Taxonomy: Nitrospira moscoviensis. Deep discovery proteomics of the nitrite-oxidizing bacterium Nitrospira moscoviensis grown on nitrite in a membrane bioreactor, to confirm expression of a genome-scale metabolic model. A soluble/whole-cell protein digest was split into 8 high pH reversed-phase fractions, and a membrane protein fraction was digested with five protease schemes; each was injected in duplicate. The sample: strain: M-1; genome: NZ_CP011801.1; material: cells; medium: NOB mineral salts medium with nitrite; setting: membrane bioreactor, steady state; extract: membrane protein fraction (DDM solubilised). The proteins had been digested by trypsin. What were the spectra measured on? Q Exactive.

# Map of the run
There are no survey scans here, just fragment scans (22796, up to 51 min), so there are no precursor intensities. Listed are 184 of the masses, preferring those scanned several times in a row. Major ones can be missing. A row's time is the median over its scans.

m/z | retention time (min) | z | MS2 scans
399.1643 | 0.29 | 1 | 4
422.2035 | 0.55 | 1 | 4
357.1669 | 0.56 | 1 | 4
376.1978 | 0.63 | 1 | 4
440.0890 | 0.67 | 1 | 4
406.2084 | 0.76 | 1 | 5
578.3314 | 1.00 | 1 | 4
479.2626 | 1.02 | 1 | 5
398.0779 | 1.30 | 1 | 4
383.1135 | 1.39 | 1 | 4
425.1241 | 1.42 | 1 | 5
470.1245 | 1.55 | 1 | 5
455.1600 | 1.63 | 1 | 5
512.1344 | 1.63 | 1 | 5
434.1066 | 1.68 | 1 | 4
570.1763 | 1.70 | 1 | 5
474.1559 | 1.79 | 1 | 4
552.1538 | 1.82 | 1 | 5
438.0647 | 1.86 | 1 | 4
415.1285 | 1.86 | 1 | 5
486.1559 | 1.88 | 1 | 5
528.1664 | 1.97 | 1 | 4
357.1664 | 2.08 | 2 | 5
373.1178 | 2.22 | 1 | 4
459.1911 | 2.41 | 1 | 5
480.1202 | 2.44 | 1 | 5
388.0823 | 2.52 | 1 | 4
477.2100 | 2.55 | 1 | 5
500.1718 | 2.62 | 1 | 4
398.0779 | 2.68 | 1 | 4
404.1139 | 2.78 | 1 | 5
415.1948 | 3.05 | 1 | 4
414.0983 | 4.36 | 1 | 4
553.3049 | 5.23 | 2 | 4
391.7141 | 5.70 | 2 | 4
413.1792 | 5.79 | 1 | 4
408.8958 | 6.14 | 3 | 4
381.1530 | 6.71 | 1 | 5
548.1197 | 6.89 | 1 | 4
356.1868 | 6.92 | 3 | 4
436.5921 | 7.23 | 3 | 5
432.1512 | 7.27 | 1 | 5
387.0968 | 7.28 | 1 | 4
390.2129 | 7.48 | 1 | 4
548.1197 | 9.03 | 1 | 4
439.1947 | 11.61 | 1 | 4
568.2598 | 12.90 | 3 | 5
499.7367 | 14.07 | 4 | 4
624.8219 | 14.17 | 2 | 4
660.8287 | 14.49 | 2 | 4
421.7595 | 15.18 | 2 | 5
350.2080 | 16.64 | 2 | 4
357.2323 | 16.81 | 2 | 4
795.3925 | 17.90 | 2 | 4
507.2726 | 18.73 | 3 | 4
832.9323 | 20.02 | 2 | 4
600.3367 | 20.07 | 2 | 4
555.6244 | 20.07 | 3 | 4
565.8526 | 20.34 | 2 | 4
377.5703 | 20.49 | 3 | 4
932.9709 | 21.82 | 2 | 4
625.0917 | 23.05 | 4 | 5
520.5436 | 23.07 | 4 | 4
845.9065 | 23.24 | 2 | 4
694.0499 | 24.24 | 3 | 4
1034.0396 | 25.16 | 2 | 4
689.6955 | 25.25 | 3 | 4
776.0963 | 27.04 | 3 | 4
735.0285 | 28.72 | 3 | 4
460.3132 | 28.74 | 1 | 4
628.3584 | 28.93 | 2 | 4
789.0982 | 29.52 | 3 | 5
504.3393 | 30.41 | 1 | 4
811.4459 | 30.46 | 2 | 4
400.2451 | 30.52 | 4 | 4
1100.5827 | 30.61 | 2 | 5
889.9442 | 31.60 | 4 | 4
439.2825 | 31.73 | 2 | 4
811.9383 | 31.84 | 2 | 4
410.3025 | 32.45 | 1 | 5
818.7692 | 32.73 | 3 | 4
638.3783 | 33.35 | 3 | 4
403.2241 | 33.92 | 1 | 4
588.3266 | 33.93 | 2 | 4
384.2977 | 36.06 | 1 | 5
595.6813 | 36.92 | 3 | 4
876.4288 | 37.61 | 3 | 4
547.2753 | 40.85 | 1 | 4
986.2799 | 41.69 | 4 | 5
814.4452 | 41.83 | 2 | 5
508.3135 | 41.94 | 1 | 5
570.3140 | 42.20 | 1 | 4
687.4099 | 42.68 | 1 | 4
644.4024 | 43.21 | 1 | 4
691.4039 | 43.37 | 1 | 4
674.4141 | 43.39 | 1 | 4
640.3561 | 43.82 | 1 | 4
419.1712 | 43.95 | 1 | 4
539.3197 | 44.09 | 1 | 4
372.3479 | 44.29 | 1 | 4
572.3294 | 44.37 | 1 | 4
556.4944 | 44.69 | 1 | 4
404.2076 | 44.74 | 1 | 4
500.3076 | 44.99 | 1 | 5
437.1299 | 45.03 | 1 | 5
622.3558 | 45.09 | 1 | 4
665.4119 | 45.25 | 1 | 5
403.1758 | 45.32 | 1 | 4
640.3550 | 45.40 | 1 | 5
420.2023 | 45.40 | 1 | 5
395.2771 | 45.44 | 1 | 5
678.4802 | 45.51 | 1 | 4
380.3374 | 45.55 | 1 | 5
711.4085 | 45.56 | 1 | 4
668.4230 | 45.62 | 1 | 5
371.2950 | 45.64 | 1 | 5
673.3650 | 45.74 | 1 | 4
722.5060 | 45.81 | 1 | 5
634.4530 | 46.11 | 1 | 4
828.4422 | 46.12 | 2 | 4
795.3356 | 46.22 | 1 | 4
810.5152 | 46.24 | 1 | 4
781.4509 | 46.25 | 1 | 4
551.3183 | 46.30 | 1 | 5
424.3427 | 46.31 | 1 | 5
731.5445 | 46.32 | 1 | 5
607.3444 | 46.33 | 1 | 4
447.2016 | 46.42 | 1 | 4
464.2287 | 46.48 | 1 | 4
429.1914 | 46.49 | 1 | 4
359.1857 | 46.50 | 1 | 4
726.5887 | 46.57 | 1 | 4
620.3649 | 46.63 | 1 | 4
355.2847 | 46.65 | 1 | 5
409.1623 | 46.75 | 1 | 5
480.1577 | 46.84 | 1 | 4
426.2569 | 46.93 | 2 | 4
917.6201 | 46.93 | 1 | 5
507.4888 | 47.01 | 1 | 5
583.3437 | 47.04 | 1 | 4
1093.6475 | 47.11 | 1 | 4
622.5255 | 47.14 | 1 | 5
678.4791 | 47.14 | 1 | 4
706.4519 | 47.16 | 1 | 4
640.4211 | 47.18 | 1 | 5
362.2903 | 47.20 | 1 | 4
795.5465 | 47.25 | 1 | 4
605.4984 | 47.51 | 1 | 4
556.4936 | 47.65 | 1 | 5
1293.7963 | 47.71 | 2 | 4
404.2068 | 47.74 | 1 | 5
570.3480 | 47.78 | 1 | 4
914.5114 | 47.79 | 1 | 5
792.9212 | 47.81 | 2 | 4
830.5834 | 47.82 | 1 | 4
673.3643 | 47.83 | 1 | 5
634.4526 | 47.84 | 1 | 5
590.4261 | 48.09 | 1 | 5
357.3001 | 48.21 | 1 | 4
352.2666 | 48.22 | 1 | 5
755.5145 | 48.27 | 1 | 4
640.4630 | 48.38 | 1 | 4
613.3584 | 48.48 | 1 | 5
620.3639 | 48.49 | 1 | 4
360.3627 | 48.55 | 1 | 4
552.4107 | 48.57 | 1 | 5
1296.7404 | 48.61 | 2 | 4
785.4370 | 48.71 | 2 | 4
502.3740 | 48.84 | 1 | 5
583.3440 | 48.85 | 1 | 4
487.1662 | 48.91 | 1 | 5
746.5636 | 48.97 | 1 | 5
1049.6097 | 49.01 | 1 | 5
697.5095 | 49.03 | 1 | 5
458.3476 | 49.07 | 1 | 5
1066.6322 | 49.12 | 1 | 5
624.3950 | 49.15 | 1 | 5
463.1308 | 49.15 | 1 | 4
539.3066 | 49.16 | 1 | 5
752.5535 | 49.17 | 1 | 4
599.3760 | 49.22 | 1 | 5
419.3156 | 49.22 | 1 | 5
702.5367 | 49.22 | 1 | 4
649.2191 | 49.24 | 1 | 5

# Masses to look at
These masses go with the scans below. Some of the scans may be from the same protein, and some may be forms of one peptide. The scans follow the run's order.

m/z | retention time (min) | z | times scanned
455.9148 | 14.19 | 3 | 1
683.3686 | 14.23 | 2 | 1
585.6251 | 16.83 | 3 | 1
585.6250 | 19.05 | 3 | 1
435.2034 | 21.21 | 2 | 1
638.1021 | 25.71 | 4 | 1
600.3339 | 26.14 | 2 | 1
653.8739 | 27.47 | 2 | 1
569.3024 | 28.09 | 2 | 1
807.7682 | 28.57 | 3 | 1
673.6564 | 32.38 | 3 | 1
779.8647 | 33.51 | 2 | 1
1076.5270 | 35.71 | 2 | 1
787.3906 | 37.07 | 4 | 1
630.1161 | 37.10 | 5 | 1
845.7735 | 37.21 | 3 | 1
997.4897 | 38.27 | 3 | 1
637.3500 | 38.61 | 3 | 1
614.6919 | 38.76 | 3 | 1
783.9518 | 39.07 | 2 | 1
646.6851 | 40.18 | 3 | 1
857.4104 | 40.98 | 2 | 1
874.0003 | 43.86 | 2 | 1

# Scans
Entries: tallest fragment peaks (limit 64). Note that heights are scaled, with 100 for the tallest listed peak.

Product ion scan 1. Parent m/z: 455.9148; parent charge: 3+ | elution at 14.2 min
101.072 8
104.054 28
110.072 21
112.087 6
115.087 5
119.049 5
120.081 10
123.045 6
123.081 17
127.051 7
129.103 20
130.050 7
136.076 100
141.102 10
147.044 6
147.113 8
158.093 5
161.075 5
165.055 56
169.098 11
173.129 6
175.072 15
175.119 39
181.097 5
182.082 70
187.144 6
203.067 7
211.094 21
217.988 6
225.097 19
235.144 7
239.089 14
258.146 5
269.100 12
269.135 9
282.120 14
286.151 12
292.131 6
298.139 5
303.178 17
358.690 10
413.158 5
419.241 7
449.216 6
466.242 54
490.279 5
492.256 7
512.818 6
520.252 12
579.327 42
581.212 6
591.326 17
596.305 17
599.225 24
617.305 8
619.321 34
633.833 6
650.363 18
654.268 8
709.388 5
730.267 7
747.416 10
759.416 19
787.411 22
Peptide: VYRAEPALYQR
Chance of being right: 0.99
Next best: none close
Protein: 1,4-alpha-glucan branching enzyme GlgB (glgB, A0A0K2GH17)
Assignments: 101.07 [immonium Q], 112.09 [immonium R-NH3], 136.08 [immonium Y], 141.10 [int. PA-CO], 158.09 [y1-NH3+], 169.10 [int. PA], 175.12 [y1+], 235.14 [a2+], 286.15 [y2-NH3+], 292.13 [int. YQ], 298.14 [int. AEP], 303.18 [y2+], 358.69 [b6++], 419.24 [b3+], 449.22 [y3-NH3+], 466.24 [y3+], 490.28 [b4+], 520.25 [int. YRAE], 579.33 [y4+], 591.33 [a5+], 619.32 [b5+], 633.83 [y10++], 650.36 [y5+], 747.42 [y6+], 759.42 [a7+], 787.41 [b7+]

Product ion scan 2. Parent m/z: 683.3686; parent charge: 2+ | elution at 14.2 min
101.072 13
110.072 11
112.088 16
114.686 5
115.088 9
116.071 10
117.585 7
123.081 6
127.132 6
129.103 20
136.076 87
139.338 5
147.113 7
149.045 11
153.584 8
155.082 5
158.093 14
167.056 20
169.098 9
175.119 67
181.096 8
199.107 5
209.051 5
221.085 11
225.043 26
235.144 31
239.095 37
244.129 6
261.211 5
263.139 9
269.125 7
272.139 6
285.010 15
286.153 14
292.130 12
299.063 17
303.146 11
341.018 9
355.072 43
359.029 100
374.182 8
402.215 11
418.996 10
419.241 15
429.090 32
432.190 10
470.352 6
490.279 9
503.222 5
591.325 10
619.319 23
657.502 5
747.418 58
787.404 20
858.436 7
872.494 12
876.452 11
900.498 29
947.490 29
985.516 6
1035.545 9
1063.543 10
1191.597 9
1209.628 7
The same neutral mass as scan 1, at another charge and at about the same time. Shared peaks include scan 1's b3+, b4+, b5+, b7+, y1+ and y6+.
Peptide: VYRAEPALYQR
Chance of being right: 0.99
Next best: none close
Protein: 1,4-alpha-glucan branching enzyme GlgB (glgB, A0A0K2GH17)
Assignments: 101.07 [immonium Q], 112.09 [immonium R-NH3], 136.08 [immonium Y], 158.09 [y1-NH3+], 169.10 [int. PA], 175.12 [y1+], 235.14 [a2+], 263.14 [b2+], 286.15 [y2-NH3+], 292.13 [int. YQ], 402.22 [b3-NH3+], 419.24 [b3+], 490.28 [b4+], 591.33 [a5+], 619.32 [b5+], 747.42 [y6+], 787.40 [b7+], 858.44 [y7-H2O+], 872.49 [a8+], 876.45 [y7+], 900.50 [b8+], 947.49 [y8+], 1063.54 [b9+], 1191.60 [b10+]

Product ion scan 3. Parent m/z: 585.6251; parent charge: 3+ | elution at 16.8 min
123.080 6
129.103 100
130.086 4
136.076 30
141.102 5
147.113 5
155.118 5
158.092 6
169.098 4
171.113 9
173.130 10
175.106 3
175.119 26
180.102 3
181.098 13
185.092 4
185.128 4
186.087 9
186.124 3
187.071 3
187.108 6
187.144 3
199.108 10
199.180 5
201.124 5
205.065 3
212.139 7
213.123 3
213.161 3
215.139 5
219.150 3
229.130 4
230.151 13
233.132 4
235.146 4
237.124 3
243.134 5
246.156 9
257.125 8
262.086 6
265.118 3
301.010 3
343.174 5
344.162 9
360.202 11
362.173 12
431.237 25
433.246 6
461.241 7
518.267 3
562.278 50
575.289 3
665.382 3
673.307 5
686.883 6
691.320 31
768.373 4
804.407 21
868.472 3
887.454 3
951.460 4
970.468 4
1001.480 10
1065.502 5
Peptide: TKPTYVGGM[Oxidation]LEMANAR
Chance of being right: 0.98
Next best: none close
Protein: Tetracenomycin polyketide synthesis 8-O-methyl transferase TcmO (tcmO, A0A0K2GC41)
Assignments: 136.08 [immonium Y], 158.09 [y1-NH3+], 171.11 [int. PT-CO], 175.12 [y1+], 181.10 [int. PT-H2O], 186.09 [int. AN], 199.11 [int. PT], 205.07 [int. GM[Oxidation]], 212.14 [b2-H2O+], 213.12 [b2-NH3+], 215.14 [int. LE-CO], 229.13 [y2-NH3+], 230.15 [b2+], 237.12 [int. TY-CO], 243.13 [int. LE], 246.16 [y2+], 257.13 [int. ANA], 262.09 [int. GGM[Oxidation]], 265.12 [int. TY], 343.17 [y3-NH3+], 344.16 [int. PTY-H2O], 360.20 [y3+], 362.17 [int. PTY], 431.24 [y4+], 461.24 [int. PTYV], 562.28 [y5+], 673.31 [y6-H2O+], 691.32 [y6+], 804.41 [y7+], 951.46 [b9+], 1001.48 [y10-CH4SO+]

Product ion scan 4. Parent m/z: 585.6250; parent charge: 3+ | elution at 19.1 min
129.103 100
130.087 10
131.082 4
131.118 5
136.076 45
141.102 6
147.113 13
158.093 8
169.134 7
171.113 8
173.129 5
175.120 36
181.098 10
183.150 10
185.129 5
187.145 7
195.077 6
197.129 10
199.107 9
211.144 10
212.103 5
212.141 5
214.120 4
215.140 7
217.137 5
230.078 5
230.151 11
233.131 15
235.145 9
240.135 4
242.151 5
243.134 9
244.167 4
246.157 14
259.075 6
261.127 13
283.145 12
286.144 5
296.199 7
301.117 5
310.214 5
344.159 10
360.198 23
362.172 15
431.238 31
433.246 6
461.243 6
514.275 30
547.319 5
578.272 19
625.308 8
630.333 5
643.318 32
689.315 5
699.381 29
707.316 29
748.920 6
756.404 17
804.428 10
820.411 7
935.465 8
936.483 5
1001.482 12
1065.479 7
The same precursor as scan 3, but 2 min later. A modification may sit on another residue here, which would move the fragments between the two sites. The peaks in common include scan 3's b2+, y1+, y2+, y3+ and y4+.
Peptide: TKPTYVGGMLEM[Oxidation]ANAR
Chance of being right: 0.98
Next best: none close
Protein: Tetracenomycin polyketide synthesis 8-O-methyl transferase TcmO (tcmO, A0A0K2GC41)
Assignments: 136.08 [immonium Y], 158.09 [y1-NH3+], 175.12 [y1+], 212.14 [b2-H2O+], 214.12 [int. VGG], 230.15 [b2+], 246.16 [y2+], 344.16 [int. PTY-H2O], 360.20 [y3+], 362.17 [int. PTY], 431.24 [y4+], 461.24 [int. PTYV], 514.28 [y5-CH4SO+], 578.27 [y5+], 643.32 [y6-CH4SO+], 689.32 [y6-H2O+], 707.32 [y6+], 756.40 [y7-CH4SO+], 804.43 [b8+], 820.41 [y7+], 935.47 [b9+], 1001.48 [y10-CH4SO+], 1065.48 [y10+]

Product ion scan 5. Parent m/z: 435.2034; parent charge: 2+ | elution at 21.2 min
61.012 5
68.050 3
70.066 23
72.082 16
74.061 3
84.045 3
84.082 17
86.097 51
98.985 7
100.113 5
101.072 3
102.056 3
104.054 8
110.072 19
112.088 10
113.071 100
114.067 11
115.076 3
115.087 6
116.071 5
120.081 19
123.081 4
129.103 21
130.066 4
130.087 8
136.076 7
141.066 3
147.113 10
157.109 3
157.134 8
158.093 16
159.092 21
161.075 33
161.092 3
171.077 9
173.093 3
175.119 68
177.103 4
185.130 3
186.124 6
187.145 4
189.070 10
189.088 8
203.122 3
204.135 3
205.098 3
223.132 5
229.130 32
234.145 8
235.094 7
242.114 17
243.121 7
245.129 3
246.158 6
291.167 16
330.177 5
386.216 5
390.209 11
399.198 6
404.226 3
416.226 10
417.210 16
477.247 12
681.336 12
Peptide: GMGFWGSK
Chance of being right: 0.80
Next best: something unlisted [0.20]
Protein: Tetracenomycin polyketide synthesis 8-O-methyl transferase TcmO (tcmO, A0A0K2GC41), if the peptide is right
Assignments: 84.08 [immonium K-NH3], 104.05 [immonium M], 120.08 [immonium F], 129.10 [y1-H2O+], 130.09 [y1-NH3+], 147.11 [y1+], 159.09 [immonium W], 161.08 [a2+], 189.07 [b2+], 234.15 [y2+], 291.17 [y3+], 477.25 [y4+], 681.34 [y6+]

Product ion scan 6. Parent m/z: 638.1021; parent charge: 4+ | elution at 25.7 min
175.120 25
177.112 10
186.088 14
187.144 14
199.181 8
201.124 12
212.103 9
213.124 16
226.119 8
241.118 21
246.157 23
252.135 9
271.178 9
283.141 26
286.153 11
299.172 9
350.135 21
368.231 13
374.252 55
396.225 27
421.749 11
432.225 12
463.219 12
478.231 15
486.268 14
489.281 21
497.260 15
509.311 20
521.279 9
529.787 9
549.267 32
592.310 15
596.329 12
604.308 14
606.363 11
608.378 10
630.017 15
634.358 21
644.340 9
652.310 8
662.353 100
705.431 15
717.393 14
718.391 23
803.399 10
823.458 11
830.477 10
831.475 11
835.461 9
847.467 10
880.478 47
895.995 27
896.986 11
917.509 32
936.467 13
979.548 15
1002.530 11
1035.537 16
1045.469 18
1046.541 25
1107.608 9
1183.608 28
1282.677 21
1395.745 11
Peptide: KAYDALPPGGALIVHESLIDDARK
Chance of being right: 0.99
Next best: none close
Protein: Tetracenomycin polyketide synthesis 8-O-methyl transferase TcmO (tcmO, A0A0K2GC41)
Assignments: 186.09 [int. GGA], 201.12 [int. SL], 212.10 [int. PGG], 252.14 [int. PPG], 283.14 [int. PGGA], 299.17 [int. GGAL], 350.14 [int. AYD], 374.25 [y3+], 396.23 [int. PGGAL], 463.22 [int. YDAL], 478.23 [b4+], 489.28 [y4+], 509.31 [int. PGGALI], 521.28 [b11++], 549.27 [b5+], 592.31 [y10++], 604.31 [y5+], 630.02 [y18+++], 634.36 [b13++], 644.34 [b6-H2O+], 662.35 [b6+], 717.39 [y6+], 830.48 [y7+], 847.47 [y16++], 896.00 [y17++], 917.51 [y8+], 1046.54 [y9+], 1183.61 [y10+], 1282.68 [y11+]

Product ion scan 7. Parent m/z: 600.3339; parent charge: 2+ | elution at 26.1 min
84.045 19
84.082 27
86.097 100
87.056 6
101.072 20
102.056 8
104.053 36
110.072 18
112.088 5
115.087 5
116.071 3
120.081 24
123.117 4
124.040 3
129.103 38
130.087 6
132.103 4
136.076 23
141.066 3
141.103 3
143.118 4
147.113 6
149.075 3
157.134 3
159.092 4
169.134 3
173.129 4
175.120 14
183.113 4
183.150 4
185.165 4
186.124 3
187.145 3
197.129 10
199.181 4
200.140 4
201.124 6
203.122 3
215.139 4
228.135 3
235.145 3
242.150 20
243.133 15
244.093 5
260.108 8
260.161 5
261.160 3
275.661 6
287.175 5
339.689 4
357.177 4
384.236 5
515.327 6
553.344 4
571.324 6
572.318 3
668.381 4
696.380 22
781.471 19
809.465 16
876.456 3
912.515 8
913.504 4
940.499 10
Peptide: RLNPSQIMQL
Chance of being right: 0.98
Next best: none close
Protein: Tetracenomycin polyketide synthesis 8-O-methyl transferase TcmO (tcmO, A0A0K2GC41)
Assignments: 84.05 [immonium Q-NH3], 86.10 [immonium L/I], 87.06 [immonium N], 101.07 [immonium Q], 104.05 [immonium M], 112.09 [immonium R-NH3], 132.10 [y1+], 242.15 [y2-H2O+], 243.13 [y2-NH3+], 260.16 [y2+], 275.66 [b5-H2O++], 339.69 [b6-H2O++], 384.24 [b3+], 668.38 [a6+], 696.38 [b6+], 781.47 [a7+], 809.47 [b7+], 912.52 [a8+], 940.50 [b8+]

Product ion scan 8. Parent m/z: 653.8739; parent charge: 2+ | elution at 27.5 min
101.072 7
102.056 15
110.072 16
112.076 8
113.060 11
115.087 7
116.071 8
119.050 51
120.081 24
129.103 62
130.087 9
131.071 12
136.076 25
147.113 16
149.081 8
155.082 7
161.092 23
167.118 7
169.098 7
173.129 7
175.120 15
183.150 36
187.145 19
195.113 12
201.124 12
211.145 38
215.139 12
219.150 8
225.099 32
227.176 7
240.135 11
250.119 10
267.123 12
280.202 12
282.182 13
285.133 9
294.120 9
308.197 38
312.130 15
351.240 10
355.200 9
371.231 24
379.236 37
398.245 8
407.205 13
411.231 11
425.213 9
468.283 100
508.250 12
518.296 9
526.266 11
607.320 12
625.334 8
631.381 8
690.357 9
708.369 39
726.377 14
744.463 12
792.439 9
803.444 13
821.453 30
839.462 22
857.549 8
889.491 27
Peptide: SHSITVTLPPLAA
Chance of being right: 0.99
Next best: none close
Protein: 1,4-alpha-glucan branching enzyme GlgB (glgB, A0A0K2GH17)
Assignments: 110.07 [immonium H], 161.09 [y2+], 225.10 [b2+], 282.18 [int. PLA], 294.12 [b3-H2O+], 308.20 [int. LPP], 312.13 [b3+], 371.23 [y4+], 379.24 [int. PPLA], 407.21 [b4-H2O+], 411.23 [b8-H2O++], 425.21 [b4+], 468.28 [y5+], 508.25 [b5-H2O+], 526.27 [b5+], 607.32 [b6-H2O+], 625.33 [b6+], 708.37 [b7-H2O+], 726.38 [b7+], 821.45 [b8-H2O+], 839.46 [b8+]

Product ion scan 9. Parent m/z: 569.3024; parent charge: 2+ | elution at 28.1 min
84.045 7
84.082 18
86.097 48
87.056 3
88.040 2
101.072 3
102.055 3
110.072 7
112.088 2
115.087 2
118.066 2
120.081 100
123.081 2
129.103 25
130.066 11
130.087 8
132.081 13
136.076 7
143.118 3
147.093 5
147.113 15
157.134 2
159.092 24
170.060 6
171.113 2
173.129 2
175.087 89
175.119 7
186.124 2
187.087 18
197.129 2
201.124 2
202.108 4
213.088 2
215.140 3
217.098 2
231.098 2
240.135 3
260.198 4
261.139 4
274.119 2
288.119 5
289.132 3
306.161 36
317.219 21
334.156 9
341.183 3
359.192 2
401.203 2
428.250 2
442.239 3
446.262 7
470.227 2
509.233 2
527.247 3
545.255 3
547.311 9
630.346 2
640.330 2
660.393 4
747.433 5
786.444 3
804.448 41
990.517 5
Peptide: FWGSLTEGLK
Chance of being right: 0.99
Next best: none close
Protein: Tetracenomycin polyketide synthesis 8-O-methyl transferase TcmO (tcmO, A0A0K2GC41)
Assignments: 84.05 [immonium E-H2O], 84.08 [immonium K-NH3], 86.10 [immonium L/I], 102.06 [immonium E], 120.08 [immonium F], 129.10 [y1-H2O+], 130.09 [y1-NH3+], 143.12 [int. GL-CO], 147.11 [y1+], 159.09 [immonium W], 171.11 [int. GL], 173.13 [int. SL-CO], 197.13 [int. LT-H2O], 201.12 [int. SL], 213.09 [int. TE-H2O], 215.14 [int. LT], 231.10 [int. TE], 260.20 [y2+], 288.12 [int. TEG], 306.16 [a2+], 317.22 [y3+], 334.16 [b2+], 359.19 [int. GSLT], 401.20 [int. LTEG], 428.25 [y4-H2O+], 446.26 [y4+], 547.31 [y5+], 660.39 [y6+], 747.43 [y7+], 786.44 [y8-H2O+], 804.45 [y8+]

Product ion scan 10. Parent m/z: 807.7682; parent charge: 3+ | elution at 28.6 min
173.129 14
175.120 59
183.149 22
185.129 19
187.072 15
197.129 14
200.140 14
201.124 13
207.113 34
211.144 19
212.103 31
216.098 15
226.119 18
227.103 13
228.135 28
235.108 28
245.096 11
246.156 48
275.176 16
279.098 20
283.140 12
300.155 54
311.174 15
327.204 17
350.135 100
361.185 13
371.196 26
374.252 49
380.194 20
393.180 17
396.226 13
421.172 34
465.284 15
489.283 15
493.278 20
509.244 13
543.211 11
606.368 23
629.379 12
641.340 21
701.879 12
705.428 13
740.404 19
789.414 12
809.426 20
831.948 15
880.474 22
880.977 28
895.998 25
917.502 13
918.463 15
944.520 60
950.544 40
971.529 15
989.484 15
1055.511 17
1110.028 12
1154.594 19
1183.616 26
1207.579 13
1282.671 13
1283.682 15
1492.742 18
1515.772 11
Relative to scan 6, the neutral mass is about 128.10 Da lighter. Shared peaks include that scan's y3+, y4+, y8+, y10+, y11+ and y17++. Shifted by that mass: that scan's b4+ to 350.14 (b3+ here), b5+ to 421.17 (b4+ here).
Peptide: AYDALPPGGALIVHESLIDDARK
Chance of being right: 0.90
Next best: none close
Protein: Tetracenomycin polyketide synthesis 8-O-methyl transferase TcmO (tcmO, A0A0K2GC41)
Assignments: 207.11 [a2+], 212.10 [int. PGG], 235.11 [b2+], 283.14 [int. PGGA], 300.16 [int. DAL], 350.14 [b3+], 374.25 [y3+], 380.19 [int. PPGGA], 393.18 [a4+], 396.23 [int. PGGAL], 421.17 [b4+], 489.28 [y4+], 493.28 [int. PPGGAL], 896.00 [y17++], 917.50 [y8+], 944.52 [y18++], 1183.62 [y10+], 1282.67 [y11+], 1283.68 [y11+ isotope]

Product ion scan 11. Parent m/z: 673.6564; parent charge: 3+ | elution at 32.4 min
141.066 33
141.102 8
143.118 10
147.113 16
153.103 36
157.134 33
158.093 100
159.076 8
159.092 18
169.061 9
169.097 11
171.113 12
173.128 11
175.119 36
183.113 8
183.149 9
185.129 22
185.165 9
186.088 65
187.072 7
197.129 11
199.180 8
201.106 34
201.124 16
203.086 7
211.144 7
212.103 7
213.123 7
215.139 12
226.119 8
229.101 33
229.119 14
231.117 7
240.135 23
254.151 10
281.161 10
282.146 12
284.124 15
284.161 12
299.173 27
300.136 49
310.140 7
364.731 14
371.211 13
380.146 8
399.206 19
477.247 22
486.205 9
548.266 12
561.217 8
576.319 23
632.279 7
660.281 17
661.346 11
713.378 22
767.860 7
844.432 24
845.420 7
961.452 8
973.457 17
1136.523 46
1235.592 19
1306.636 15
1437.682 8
Peptide: NALDAPMAVYEMHVGSWK
Chance of being right: 0.99
Next best: none close
Protein: 1,4-alpha-glucan branching enzyme GlgB (glgB, A0A0K2GH17)
Assignments: 147.11 [y1+], 158.09 [a2+], 159.09 [immonium W], 169.06 [b2-NH3+], 186.09 [b2+], 281.16 [b3-H2O+], 282.15 [b3-NH3+], 284.12 [int. DAP], 299.17 [b3+], 300.14 [int. APM], 399.21 [int. PMAV], 477.25 [y4+], 561.22 [int. YEMH], 576.32 [y5+], 713.38 [y6+], 767.86 [y13++], 973.46 [y8+], 1136.52 [y9+], 1235.59 [y10+], 1306.64 [y11+], 1437.68 [y12+]

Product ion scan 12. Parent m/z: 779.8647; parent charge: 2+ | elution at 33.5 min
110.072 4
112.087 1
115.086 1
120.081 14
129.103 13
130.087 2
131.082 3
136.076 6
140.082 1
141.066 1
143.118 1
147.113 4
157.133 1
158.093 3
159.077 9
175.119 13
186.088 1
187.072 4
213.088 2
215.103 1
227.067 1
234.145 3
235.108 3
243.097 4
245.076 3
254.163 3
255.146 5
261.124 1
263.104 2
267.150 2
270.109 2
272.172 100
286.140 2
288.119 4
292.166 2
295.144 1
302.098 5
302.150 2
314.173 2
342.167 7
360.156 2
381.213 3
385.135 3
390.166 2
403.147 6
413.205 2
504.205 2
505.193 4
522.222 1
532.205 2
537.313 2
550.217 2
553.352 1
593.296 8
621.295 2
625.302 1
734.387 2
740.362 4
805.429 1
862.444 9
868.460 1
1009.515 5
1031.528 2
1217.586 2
Peptide: TGEDFFGALYADPR
Chance of being right: 0.99
Next best: none close
Protein: Tetracenomycin polyketide synthesis 8-O-methyl transferase TcmO (tcmO, A0A0K2GC41)
Assignments: 112.09 [immonium R-NH3], 120.08 [immonium F], 131.08 [a2+], 136.08 [immonium Y], 141.07 [b2-H2O+], 158.09 [y1-NH3+], 159.08 [b2+], 175.12 [y1+], 187.07 [int. GE], 213.09 [int. DP], 227.07 [int. ED-H2O], 235.11 [int. YA], 245.08 [int. ED], 254.16 [y2-H2O+], 255.15 [y2-NH3+], 263.10 [int. DF], 267.15 [int. FF-CO], 270.11 [b3-H2O+], 272.17 [y2+], 288.12 [b3+], 295.14 [int. FF], 302.10 [int. GED], 385.14 [b4-H2O+], 403.15 [b4+], 522.22 [a5+], 532.21 [b5-H2O+], 550.22 [b5+], 621.30 [y5+], 734.39 [y6+], 805.43 [y7+], 862.44 [y8+], 1009.52 [y9+]

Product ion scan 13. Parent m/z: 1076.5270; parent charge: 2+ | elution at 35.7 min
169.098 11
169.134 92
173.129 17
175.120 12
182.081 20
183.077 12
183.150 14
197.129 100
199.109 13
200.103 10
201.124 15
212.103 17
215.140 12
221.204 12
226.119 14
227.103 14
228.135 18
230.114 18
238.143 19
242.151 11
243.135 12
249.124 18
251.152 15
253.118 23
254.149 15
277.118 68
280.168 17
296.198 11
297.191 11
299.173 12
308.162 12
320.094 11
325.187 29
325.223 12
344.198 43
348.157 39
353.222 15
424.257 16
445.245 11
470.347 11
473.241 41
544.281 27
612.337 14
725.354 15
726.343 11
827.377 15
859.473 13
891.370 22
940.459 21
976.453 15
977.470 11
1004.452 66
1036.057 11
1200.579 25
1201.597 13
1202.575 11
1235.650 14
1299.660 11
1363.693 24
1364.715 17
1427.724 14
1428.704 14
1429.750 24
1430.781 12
Peptide: HLTGYGM[Oxidation]DLPVVQPVFEAY
Chance of being right: 0.90
Next best: none close
Protein: Tetracenomycin polyketide synthesis 8-O-methyl transferase TcmO (tcmO, A0A0K2GC41)
Assignments: 182.08 [y1+], 251.15 [b2+], 253.12 [y2+], 725.35 [y6+], 827.38 [b8-CH4SO+], 891.37 [b8+], 940.46 [b9-CH4SO+], 977.47 [b18-NH3++], 1004.45 [b9+], 1200.58 [b11+], 1235.65 [b12-CH4SO+], 1299.66 [b12+], 1427.72 [b13+]

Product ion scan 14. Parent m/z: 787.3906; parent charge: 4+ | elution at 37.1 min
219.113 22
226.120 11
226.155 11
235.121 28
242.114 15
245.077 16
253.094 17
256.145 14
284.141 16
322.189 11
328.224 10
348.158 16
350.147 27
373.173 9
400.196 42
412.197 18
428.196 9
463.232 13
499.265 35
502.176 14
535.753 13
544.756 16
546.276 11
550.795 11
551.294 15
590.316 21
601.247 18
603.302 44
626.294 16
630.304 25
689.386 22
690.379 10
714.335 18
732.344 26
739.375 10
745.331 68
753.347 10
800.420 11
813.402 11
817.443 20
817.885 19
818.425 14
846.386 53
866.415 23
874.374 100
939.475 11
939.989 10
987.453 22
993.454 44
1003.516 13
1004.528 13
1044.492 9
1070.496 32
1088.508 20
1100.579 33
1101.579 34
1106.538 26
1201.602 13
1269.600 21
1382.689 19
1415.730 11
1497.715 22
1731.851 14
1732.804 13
Peptide: RGADVMDEITILTPHDLYLFNEGSHFR
Chance of being right: 0.99
Next best: none close
Protein: 1,4-alpha-glucan branching enzyme GlgB (glgB, A0A0K2GH17)
Assignments: 235.12 [int. PH], 245.08 [int. DE], 253.09 [int. HD], 322.19 [y2+], 328.22 [int. ITI], 350.15 [int. PHD], 373.17 [b7++], 400.20 [b4+], 463.23 [int. PHDL], 499.27 [b5+], 535.75 [b10-H2O++], 544.76 [b10++], 546.28 [y4+], 603.30 [y5+], 626.29 [y10-H2O++], 630.30 [b6+], 714.34 [y6-H2O+], 732.34 [y6+], 739.38 [int. PHDLYL], 745.33 [b7+], 817.89 [y13++], 846.39 [y7+], 866.42 [y14++], 874.37 [b8+], 939.48 [b17++], 987.45 [b9+], 993.45 [y8+], 1070.50 [b10-H2O+], 1088.51 [b10+], 1106.54 [y9+], 1201.60 [b11+], 1269.60 [y10+], 1382.69 [y11+], 1415.73 [b13+], 1497.72 [y12+]

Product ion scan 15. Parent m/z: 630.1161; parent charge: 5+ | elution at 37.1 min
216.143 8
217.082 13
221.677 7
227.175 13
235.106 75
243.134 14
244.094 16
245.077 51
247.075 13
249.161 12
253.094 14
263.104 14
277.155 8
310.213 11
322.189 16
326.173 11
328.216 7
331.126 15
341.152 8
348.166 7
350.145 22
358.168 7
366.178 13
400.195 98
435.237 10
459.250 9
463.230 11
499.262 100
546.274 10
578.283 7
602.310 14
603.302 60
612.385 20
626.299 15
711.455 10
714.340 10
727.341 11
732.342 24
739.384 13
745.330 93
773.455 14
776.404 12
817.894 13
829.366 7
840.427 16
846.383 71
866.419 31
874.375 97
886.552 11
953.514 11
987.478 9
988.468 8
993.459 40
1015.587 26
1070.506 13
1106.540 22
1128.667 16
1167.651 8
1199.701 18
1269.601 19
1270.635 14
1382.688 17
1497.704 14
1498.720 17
The same neutral mass as scan 14, in a different charge state and at about the same time. Shared peaks include scan 14's y7+, y8+, y9+, y10+, y11+, y12+, y13++ and y14++.
Peptide: RGADVMDEITILTPHDLYLFNEGSHFR
Chance of being right: 0.99
Next best: none close
Protein: 1,4-alpha-glucan branching enzyme GlgB (glgB, A0A0K2GH17)
Assignments: 217.08 [int. DE-CO], 227.18 [int. IL], 243.13 [int. EI], 244.09 [int. NE], 245.08 [int. DE], 247.08 [int. MD], 249.16 [int. LY-CO], 253.09 [int. HD], 277.16 [int. LY], 322.19 [y2+], 350.15 [int. PHD], 358.17 [y6-NH3++], 366.18 [int. HDL], 400.20 [b4+], 459.25 [y3+], 463.23 [int. PHDL], 499.26 [b5+], 546.27 [y4+], 603.30 [y5+], 626.30 [y10-H2O++], 714.34 [y6-H2O+], 732.34 [y6+], 739.38 [int. PHDLYL], 745.33 [b7+], 817.89 [y13++], 829.37 [y7-NH3+], 846.38 [y7+], 866.42 [y14++], 874.38 [b8+], 993.46 [y8+], 1070.51 [b10-H2O+], 1106.54 [y9+], 1269.60 [y10+], 1382.69 [y11+], 1497.70 [y12+]

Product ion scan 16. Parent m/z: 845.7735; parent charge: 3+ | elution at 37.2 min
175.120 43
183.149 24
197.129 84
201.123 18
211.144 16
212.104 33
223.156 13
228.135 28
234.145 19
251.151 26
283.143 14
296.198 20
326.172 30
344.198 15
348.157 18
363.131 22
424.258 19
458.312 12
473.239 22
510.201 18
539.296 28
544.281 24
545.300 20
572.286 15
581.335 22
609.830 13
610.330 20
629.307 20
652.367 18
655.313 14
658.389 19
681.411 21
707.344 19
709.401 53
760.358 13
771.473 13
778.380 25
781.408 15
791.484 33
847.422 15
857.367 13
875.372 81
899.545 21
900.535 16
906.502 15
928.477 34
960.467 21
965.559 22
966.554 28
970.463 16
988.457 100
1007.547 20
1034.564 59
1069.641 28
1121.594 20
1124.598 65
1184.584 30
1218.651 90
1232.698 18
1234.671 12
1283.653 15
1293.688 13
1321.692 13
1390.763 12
Peptide: HLTGYGMDLPVVQPVFEAYAISK
Chance of being right: 0.99
Next best: none close
Protein: Tetracenomycin polyketide synthesis 8-O-methyl transferase TcmO (tcmO, A0A0K2GC41)
Assignments: 201.12 [y4-NH3++], 223.16 [a2+], 234.15 [y2+], 251.15 [b2+], 296.20 [int. PVV], 326.17 [int. DLP], 344.20 [int. PVF], 348.16 [int. FEA], 424.26 [int. PVVQ], 473.24 [int. PVFE], 544.28 [int. PVFEA], 572.29 [b5+], 581.34 [y5+], 629.31 [b6+], 652.37 [y6+], 707.34 [int. PVFEAY], 760.36 [b7+], 781.41 [y7+], 857.37 [b8-H2O+], 875.37 [b8+], 928.48 [y8+], 960.47 [a9+], 970.46 [b9-H2O+], 988.46 [b9+], 1124.60 [y10+], 1184.58 [b11+], 1283.65 [b12+]

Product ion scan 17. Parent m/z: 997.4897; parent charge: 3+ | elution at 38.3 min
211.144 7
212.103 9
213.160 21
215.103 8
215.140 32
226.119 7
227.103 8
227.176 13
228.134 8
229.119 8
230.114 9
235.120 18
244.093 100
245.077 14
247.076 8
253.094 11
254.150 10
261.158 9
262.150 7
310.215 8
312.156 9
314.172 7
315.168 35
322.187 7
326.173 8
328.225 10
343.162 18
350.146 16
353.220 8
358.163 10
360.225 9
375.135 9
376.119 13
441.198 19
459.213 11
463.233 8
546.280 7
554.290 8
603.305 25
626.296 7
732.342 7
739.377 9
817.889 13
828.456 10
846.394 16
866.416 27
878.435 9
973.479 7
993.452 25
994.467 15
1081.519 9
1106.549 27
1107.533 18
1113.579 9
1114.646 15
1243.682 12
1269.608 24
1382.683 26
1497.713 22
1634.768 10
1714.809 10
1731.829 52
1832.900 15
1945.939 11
Compared with scan 14, this peptide measures about 156.09 Da lighter. Shared peaks include scan 14's y7+, y8+, y9+, y10+, y11+, y12+, y13++ and y14++.
Peptide: GADVMDEITILTPHDLYLFNEGSHFR
Chance of being right: 0.99
Next best: none close
Protein: 1,4-alpha-glucan branching enzyme GlgB (glgB, A0A0K2GH17)
Assignments: 215.10 [int. DV], 215.14 [int. IT], 227.18 [int. IL], 229.12 [int. DL], 235.12 [int. PH], 244.09 [b3+], 245.08 [int. DE], 247.08 [int. MD], 253.09 [int. HD], 261.16 [int. LF], 310.22 [int. ITI-H2O], 315.17 [a4+], 322.19 [y2+], 328.23 [int. ITI], 343.16 [b4+], 350.15 [int. PHD], 358.16 [y6-NH3++], 376.12 [int. MDE], 463.23 [int. PHDL], 546.28 [y4+], 603.31 [y5+], 626.30 [y10-H2O++], 732.34 [y6+], 739.38 [int. PHDLYL], 817.89 [y13++], 846.39 [y7+], 866.42 [y14++], 973.48 [y16++], 993.45 [y8+], 1106.55 [y9+], 1269.61 [y10+], 1382.68 [y11+], 1497.71 [y12+], 1634.77 [y13+], 1714.81 [y14-NH3+], 1731.83 [y14+], 1832.90 [y15+], 1945.94 [y16+]

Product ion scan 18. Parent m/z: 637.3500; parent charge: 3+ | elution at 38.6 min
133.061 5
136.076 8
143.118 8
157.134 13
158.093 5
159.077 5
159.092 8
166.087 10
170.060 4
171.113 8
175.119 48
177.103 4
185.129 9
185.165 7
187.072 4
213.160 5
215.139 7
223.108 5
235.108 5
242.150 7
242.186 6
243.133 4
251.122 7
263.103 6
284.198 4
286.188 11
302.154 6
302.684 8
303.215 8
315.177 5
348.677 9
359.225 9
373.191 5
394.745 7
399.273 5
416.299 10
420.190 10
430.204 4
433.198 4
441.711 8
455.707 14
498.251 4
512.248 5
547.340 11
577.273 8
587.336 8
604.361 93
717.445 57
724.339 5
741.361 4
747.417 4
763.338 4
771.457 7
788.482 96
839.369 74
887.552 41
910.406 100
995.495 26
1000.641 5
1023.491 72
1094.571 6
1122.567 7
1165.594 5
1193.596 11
Peptide: SARDFFDALVALGMLKR
Chance of being right: 0.99
Next best: none close
Protein: Tetracenomycin polyketide synthesis 8-O-methyl transferase TcmO (tcmO, A0A0K2GC41)
Assignments: 143.12 [int. VA-CO], 157.13 [int. AL-CO], 158.09 [b3++], 159.08 [b2+], 171.11 [int. VA], 175.12 [y1+], 185.13 [int. AL], 185.17 [int. LV-CO], 187.07 [int. DA], 213.16 [int. LV], 235.11 [int. DF-CO], 242.15 [int. ALG], 242.19 [int. LK], 263.10 [int. DF], 284.20 [int. ALV], 286.19 [y2-NH3+], 302.15 [int. LGM], 302.68 [y5++], 303.22 [y2+], 315.18 [b3+], 359.23 [y6++], 373.19 [int. ALGM], 394.75 [y7++], 399.27 [y3-NH3+], 416.30 [y3+], 420.19 [b7++], 430.20 [b4+], 455.71 [b8++], 512.25 [b9++], 547.34 [y4+], 577.27 [b5+], 587.34 [y5-NH3+], 604.36 [y5+], 717.45 [y6+], 724.34 [b6+], 771.46 [y7-NH3+], 788.48 [y7+], 839.37 [b7+], 887.55 [y8+], 910.41 [b8+], 995.50 [a9+], 1000.64 [y9+], 1023.49 [b9+], 1094.57 [a10+], 1122.57 [b10+], 1165.59 [a11+], 1193.60 [b11+]

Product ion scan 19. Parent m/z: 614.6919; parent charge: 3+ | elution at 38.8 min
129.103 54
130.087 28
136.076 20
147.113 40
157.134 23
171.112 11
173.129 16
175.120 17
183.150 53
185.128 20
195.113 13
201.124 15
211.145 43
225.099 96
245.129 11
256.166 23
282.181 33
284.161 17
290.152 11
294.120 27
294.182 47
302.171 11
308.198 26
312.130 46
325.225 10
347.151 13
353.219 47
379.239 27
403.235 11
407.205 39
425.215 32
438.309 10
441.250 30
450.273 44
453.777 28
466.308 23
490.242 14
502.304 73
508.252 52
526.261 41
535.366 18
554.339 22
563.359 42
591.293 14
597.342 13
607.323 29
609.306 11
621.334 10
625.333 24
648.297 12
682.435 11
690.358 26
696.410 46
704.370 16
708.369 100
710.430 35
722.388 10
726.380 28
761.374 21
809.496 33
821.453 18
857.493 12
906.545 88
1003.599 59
Compared with scan 8, this peptide measures about 535.32 Da heavier. Recurring here: that scan's b2+, b3+, b4+, b5+, b6+ and b7+. Moved by the same mass: that scan's y2+ to 696.41 (y6+ here), y4+ to 906.55 (y8+ here), y5+ to 1003.60 (y9+ here).
Peptide: SHSITVTLPPLAALFFK
Chance of being right: 0.99
Next best: none close
Protein: 1,4-alpha-glucan branching enzyme GlgB (glgB, A0A0K2GH17)
Assignments: 129.10 [y1-H2O+], 130.09 [y1-NH3+], 147.11 [y1+], 157.13 [int. LA-CO], 173.13 [int. SI-CO], 183.15 [int. LP-CO], 185.13 [int. LA], 195.11 [int. PP], 201.12 [int. SI], 211.15 [int. LP], 225.10 [b2+], 256.17 [int. LAA], 282.18 [int. PLA], 284.16 [int. SIT-H2O], 294.12 [b3-H2O+], 294.18 [y2+], 302.17 [int. SIT], 308.20 [int. LPP], 312.13 [b3+], 353.22 [int. PLAA], 403.24 [int. AALF], 407.21 [b4-H2O+], 425.22 [b4+], 441.25 [y3+], 450.27 [int. PPLAA], 453.78 [y8++], 502.30 [y9++], 508.25 [b5-H2O+], 526.26 [b5+], 554.34 [y4+], 563.36 [int. PPLAAL], 607.32 [b6-H2O+], 625.33 [b6+], 696.41 [y6+], 708.37 [b7-H2O+], 726.38 [b7+], 809.50 [y7+], 821.45 [b8-H2O+], 906.55 [y8+], 1003.60 [y9+]

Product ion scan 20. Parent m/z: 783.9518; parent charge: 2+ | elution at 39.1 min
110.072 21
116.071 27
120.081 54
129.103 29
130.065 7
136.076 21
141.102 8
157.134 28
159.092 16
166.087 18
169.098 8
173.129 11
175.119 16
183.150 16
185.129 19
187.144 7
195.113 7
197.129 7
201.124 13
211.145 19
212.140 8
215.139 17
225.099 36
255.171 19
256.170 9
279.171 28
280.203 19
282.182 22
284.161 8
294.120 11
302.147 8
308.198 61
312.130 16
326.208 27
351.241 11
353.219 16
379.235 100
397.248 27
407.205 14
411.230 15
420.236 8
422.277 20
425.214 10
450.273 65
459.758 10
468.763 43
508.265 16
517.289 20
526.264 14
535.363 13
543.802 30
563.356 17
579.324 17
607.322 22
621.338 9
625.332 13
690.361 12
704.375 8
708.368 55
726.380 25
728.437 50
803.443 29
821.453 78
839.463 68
Compared with scan 8, the neutral mass is about 260.16 Da heavier. Shared peaks include scan 8's b2+, b3+, b4+, b5+, b6+, b7+ and b8+. Shifted by that mass: scan 8's y5+ to 728.44 (y7+ here).
Peptide: SHSITVTLPPLAALF
Chance of being right: 0.99
Next best: none close
Protein: 1,4-alpha-glucan branching enzyme GlgB (glgB, A0A0K2GH17)
Assignments: 110.07 [immonium H], 120.08 [immonium F], 157.13 [int. LA-CO], 166.09 [y1+], 173.13 [int. SI-CO], 183.15 [int. LP-CO], 185.13 [int. LA], 187.14 [int. IT-CO], 195.11 [int. PP], 197.13 [int. IT-H2O], 201.12 [int. SI], 211.15 [int. LP], 215.14 [int. IT], 225.10 [b2+], 279.17 [y2+], 282.18 [int. PLA], 294.12 [b3-H2O+], 308.20 [int. LPP], 312.13 [b3+], 353.22 [int. PLAA], 379.24 [int. PPLA], 407.21 [b4-H2O+], 411.23 [b8-H2O++], 420.24 [b8++], 425.21 [b4+], 450.27 [int. PPLAA], 459.76 [b9-H2O++], 468.76 [b9++], 517.29 [b10++], 526.26 [b5+], 563.36 [int. PPLAAL], 607.32 [b6-H2O+], 625.33 [b6+], 708.37 [b7-H2O+], 726.38 [b7+], 728.44 [y7+], 821.45 [b8-H2O+], 839.46 [b8+]

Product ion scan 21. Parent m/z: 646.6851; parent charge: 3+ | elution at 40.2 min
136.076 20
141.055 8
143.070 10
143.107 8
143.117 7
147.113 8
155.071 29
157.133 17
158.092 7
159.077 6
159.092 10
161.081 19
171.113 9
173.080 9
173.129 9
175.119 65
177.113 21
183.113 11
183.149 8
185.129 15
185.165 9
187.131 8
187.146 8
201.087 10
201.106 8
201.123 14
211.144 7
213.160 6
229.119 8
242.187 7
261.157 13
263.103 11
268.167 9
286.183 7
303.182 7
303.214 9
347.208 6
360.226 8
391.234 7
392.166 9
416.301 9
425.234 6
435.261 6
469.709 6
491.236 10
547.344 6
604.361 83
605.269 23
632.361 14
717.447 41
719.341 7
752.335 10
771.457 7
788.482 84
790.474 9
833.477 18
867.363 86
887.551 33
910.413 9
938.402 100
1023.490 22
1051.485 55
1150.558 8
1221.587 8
Relative to scan 18, the neutral mass is about 28.01 Da heavier. Recurring here: scan 18's y1+, y2+, y3+, y4+, y5+, y6+, y7+ and y8+. Moved by the same mass, divided by the ion's charge: that scan's b5+ to 605.27, b6+ to 752.34, b7+ to 867.36, b8+ to 938.40, b8++ to 469.71.
Peptide: [Formyl]-SARDFFDALVALGMLKR
Chance of being right: 0.50
Next best: S[Formyl]ARDFFDALVALGMLKR [0.15]; something unlisted [0.35]
Positional isomers that this scan does not fully resolve.
Protein: Tetracenomycin polyketide synthesis 8-O-methyl transferase TcmO (tcmO, A0A0K2GC41), if the peptide is right
Assignments, taking the likeliest candidate: 143.12 [int. VA-CO], 157.13 [int. AL-CO], 158.09 [y1-NH3+], 159.08 [a2+], 171.11 [int. VA], 175.12 [y1+], 185.13 [int. AL], 185.17 [int. LV-CO], 213.16 [int. LV], 242.19 [int. LK], 263.10 [int. DF], 303.21 [y2+], 416.30 [y3+], 469.71 [b8++], 547.34 [y4+], 604.36 [y5+], 605.27 [b5+], 717.45 [y6+], 752.34 [b6+], 771.46 [y7-NH3+], 788.48 [y7+], 867.36 [b7+], 887.55 [y8+], 910.41 [a8+], 938.40 [b8+], 1023.49 [a9+], 1051.49 [b9+], 1150.56 [b10+], 1221.59 [b11+]

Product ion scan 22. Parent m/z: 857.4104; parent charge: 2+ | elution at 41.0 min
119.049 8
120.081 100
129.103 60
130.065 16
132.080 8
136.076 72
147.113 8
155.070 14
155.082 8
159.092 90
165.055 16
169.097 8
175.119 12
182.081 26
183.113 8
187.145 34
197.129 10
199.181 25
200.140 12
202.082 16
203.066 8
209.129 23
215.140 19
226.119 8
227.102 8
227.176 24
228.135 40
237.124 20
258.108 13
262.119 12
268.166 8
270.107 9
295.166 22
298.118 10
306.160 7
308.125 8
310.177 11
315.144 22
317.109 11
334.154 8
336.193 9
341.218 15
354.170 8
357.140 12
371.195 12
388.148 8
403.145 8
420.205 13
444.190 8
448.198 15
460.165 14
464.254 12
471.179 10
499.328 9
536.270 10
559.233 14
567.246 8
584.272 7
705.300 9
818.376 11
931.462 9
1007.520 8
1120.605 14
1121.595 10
Peptide: GGFWQELLNSDATLY
Chance of being right: 0.90
Next best: none close
Protein: 1,4-alpha-glucan branching enzyme GlgB (glgB, A0A0K2GH17)
Assignments: 120.08 [immonium F], 136.08 [immonium Y], 159.09 [immonium W], 182.08 [y1+], 262.12 [b3+], 295.17 [y2+], 317.11 [int. NSD], 341.22 [int. LLN], 371.20 [int. QEL], 388.15 [int. NSDA], 420.21 [a4+], 444.19 [int. WQE], 448.20 [b4+], 559.23 [b5-NH3+], 705.30 [b6+], 818.38 [b7+], 931.46 [b8+]

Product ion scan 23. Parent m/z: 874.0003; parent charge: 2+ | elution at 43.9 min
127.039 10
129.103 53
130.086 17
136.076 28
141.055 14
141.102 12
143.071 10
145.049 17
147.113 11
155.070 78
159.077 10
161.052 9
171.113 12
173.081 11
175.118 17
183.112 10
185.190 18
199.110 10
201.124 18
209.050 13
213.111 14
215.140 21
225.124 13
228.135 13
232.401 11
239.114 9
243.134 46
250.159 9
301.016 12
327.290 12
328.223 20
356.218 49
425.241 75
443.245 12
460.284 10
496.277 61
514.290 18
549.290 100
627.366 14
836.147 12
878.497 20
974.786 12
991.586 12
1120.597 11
Peptide: [Formyl]-TLLSAIELGLFTELAK
Chance of being right: 0.90
Next best: none close
Protein: Tetracenomycin polyketide synthesis 8-O-methyl transferase TcmO (tcmO, A0A0K2GC41)
Assignments: 129.10 [y1-H2O+], 130.09 [y1-NH3+], 147.11 [y1+], 159.08 [int. SA], 171.11 [int. LG], 201.12 [y2-NH3+], 215.14 [a2+], 225.12 [b2-H2O+], 243.13 [b2+], 328.22 [a3+], 356.22 [b3+], 425.24 [b4-H2O+], 443.25 [b4+], 460.28 [y4+], 496.28 [b5-H2O+], 514.29 [b5+], 627.37 [b6+], 878.50 [y8+], 991.59 [y9+]

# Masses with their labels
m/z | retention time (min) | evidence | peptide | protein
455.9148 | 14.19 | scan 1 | VYRAEPALYQR | glgB
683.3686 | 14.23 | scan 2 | VYRAEPALYQR | glgB
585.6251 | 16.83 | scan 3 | TKPTYVGGM[Oxidation]LEMANAR | tcmO
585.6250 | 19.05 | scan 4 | TKPTYVGGMLEM[Oxidation]ANAR | tcmO
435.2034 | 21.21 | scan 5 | GMGFWGSK (uncertain) | tcmO, if the peptide is right
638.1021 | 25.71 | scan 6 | KAYDALPPGGALIVHESLIDDARK | tcmO
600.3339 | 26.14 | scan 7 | RLNPSQIMQL | tcmO
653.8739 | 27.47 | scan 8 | SHSITVTLPPLAA | glgB
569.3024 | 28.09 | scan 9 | FWGSLTEGLK | tcmO
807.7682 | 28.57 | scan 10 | AYDALPPGGALIVHESLIDDARK | tcmO
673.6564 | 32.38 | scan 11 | NALDAPMAVYEMHVGSWK | glgB
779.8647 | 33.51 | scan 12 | TGEDFFGALYADPR | tcmO
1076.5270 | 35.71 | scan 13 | HLTGYGM[Oxidation]DLPVVQPVFEAY | tcmO
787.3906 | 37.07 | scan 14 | RGADVMDEITILTPHDLYLFNEGSHFR | glgB
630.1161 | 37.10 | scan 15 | RGADVMDEITILTPHDLYLFNEGSHFR | glgB
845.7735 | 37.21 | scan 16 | HLTGYGMDLPVVQPVFEAYAISK | tcmO
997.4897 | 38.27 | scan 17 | GADVMDEITILTPHDLYLFNEGSHFR | glgB
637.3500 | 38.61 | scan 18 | SARDFFDALVALGMLKR | tcmO
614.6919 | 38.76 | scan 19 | SHSITVTLPPLAALFFK | glgB
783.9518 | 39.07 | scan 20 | SHSITVTLPPLAALF | glgB
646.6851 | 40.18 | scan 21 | [Formyl]-SARDFFDALVALGMLKR (uncertain) | tcmO, if the peptide is right
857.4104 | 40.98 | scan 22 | GGFWQELLNSDATLY | glgB
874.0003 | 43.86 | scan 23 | [Formyl]-TLLSAIELGLFTELAK | tcmO

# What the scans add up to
- Scans 1, 2, 8, 11, 14, 15, 17, 19, 20 and 22: 8 peptides of 1,4-alpha-glucan branching enzyme GlgB (glgB, A0A0K2GH17). These scans cover residues 6-32, 153-170, 524-534, 588-602 and 624-640 of its 645 residues.
- Scans 3, 4, 6, 7, 9, 10, 12, 13, 16, 18 and 23: 10 peptides of Tetracenomycin polyketide synthesis 8-O-methyl transferase TcmO (tcmO, A0A0K2GC41). These scans cover residues 5-14, 23-38, 56-72, 90-105, 109-118, 128-141, 193-215 and 259-282 of its 337 residues. Scans 5 and 21 may belong here too.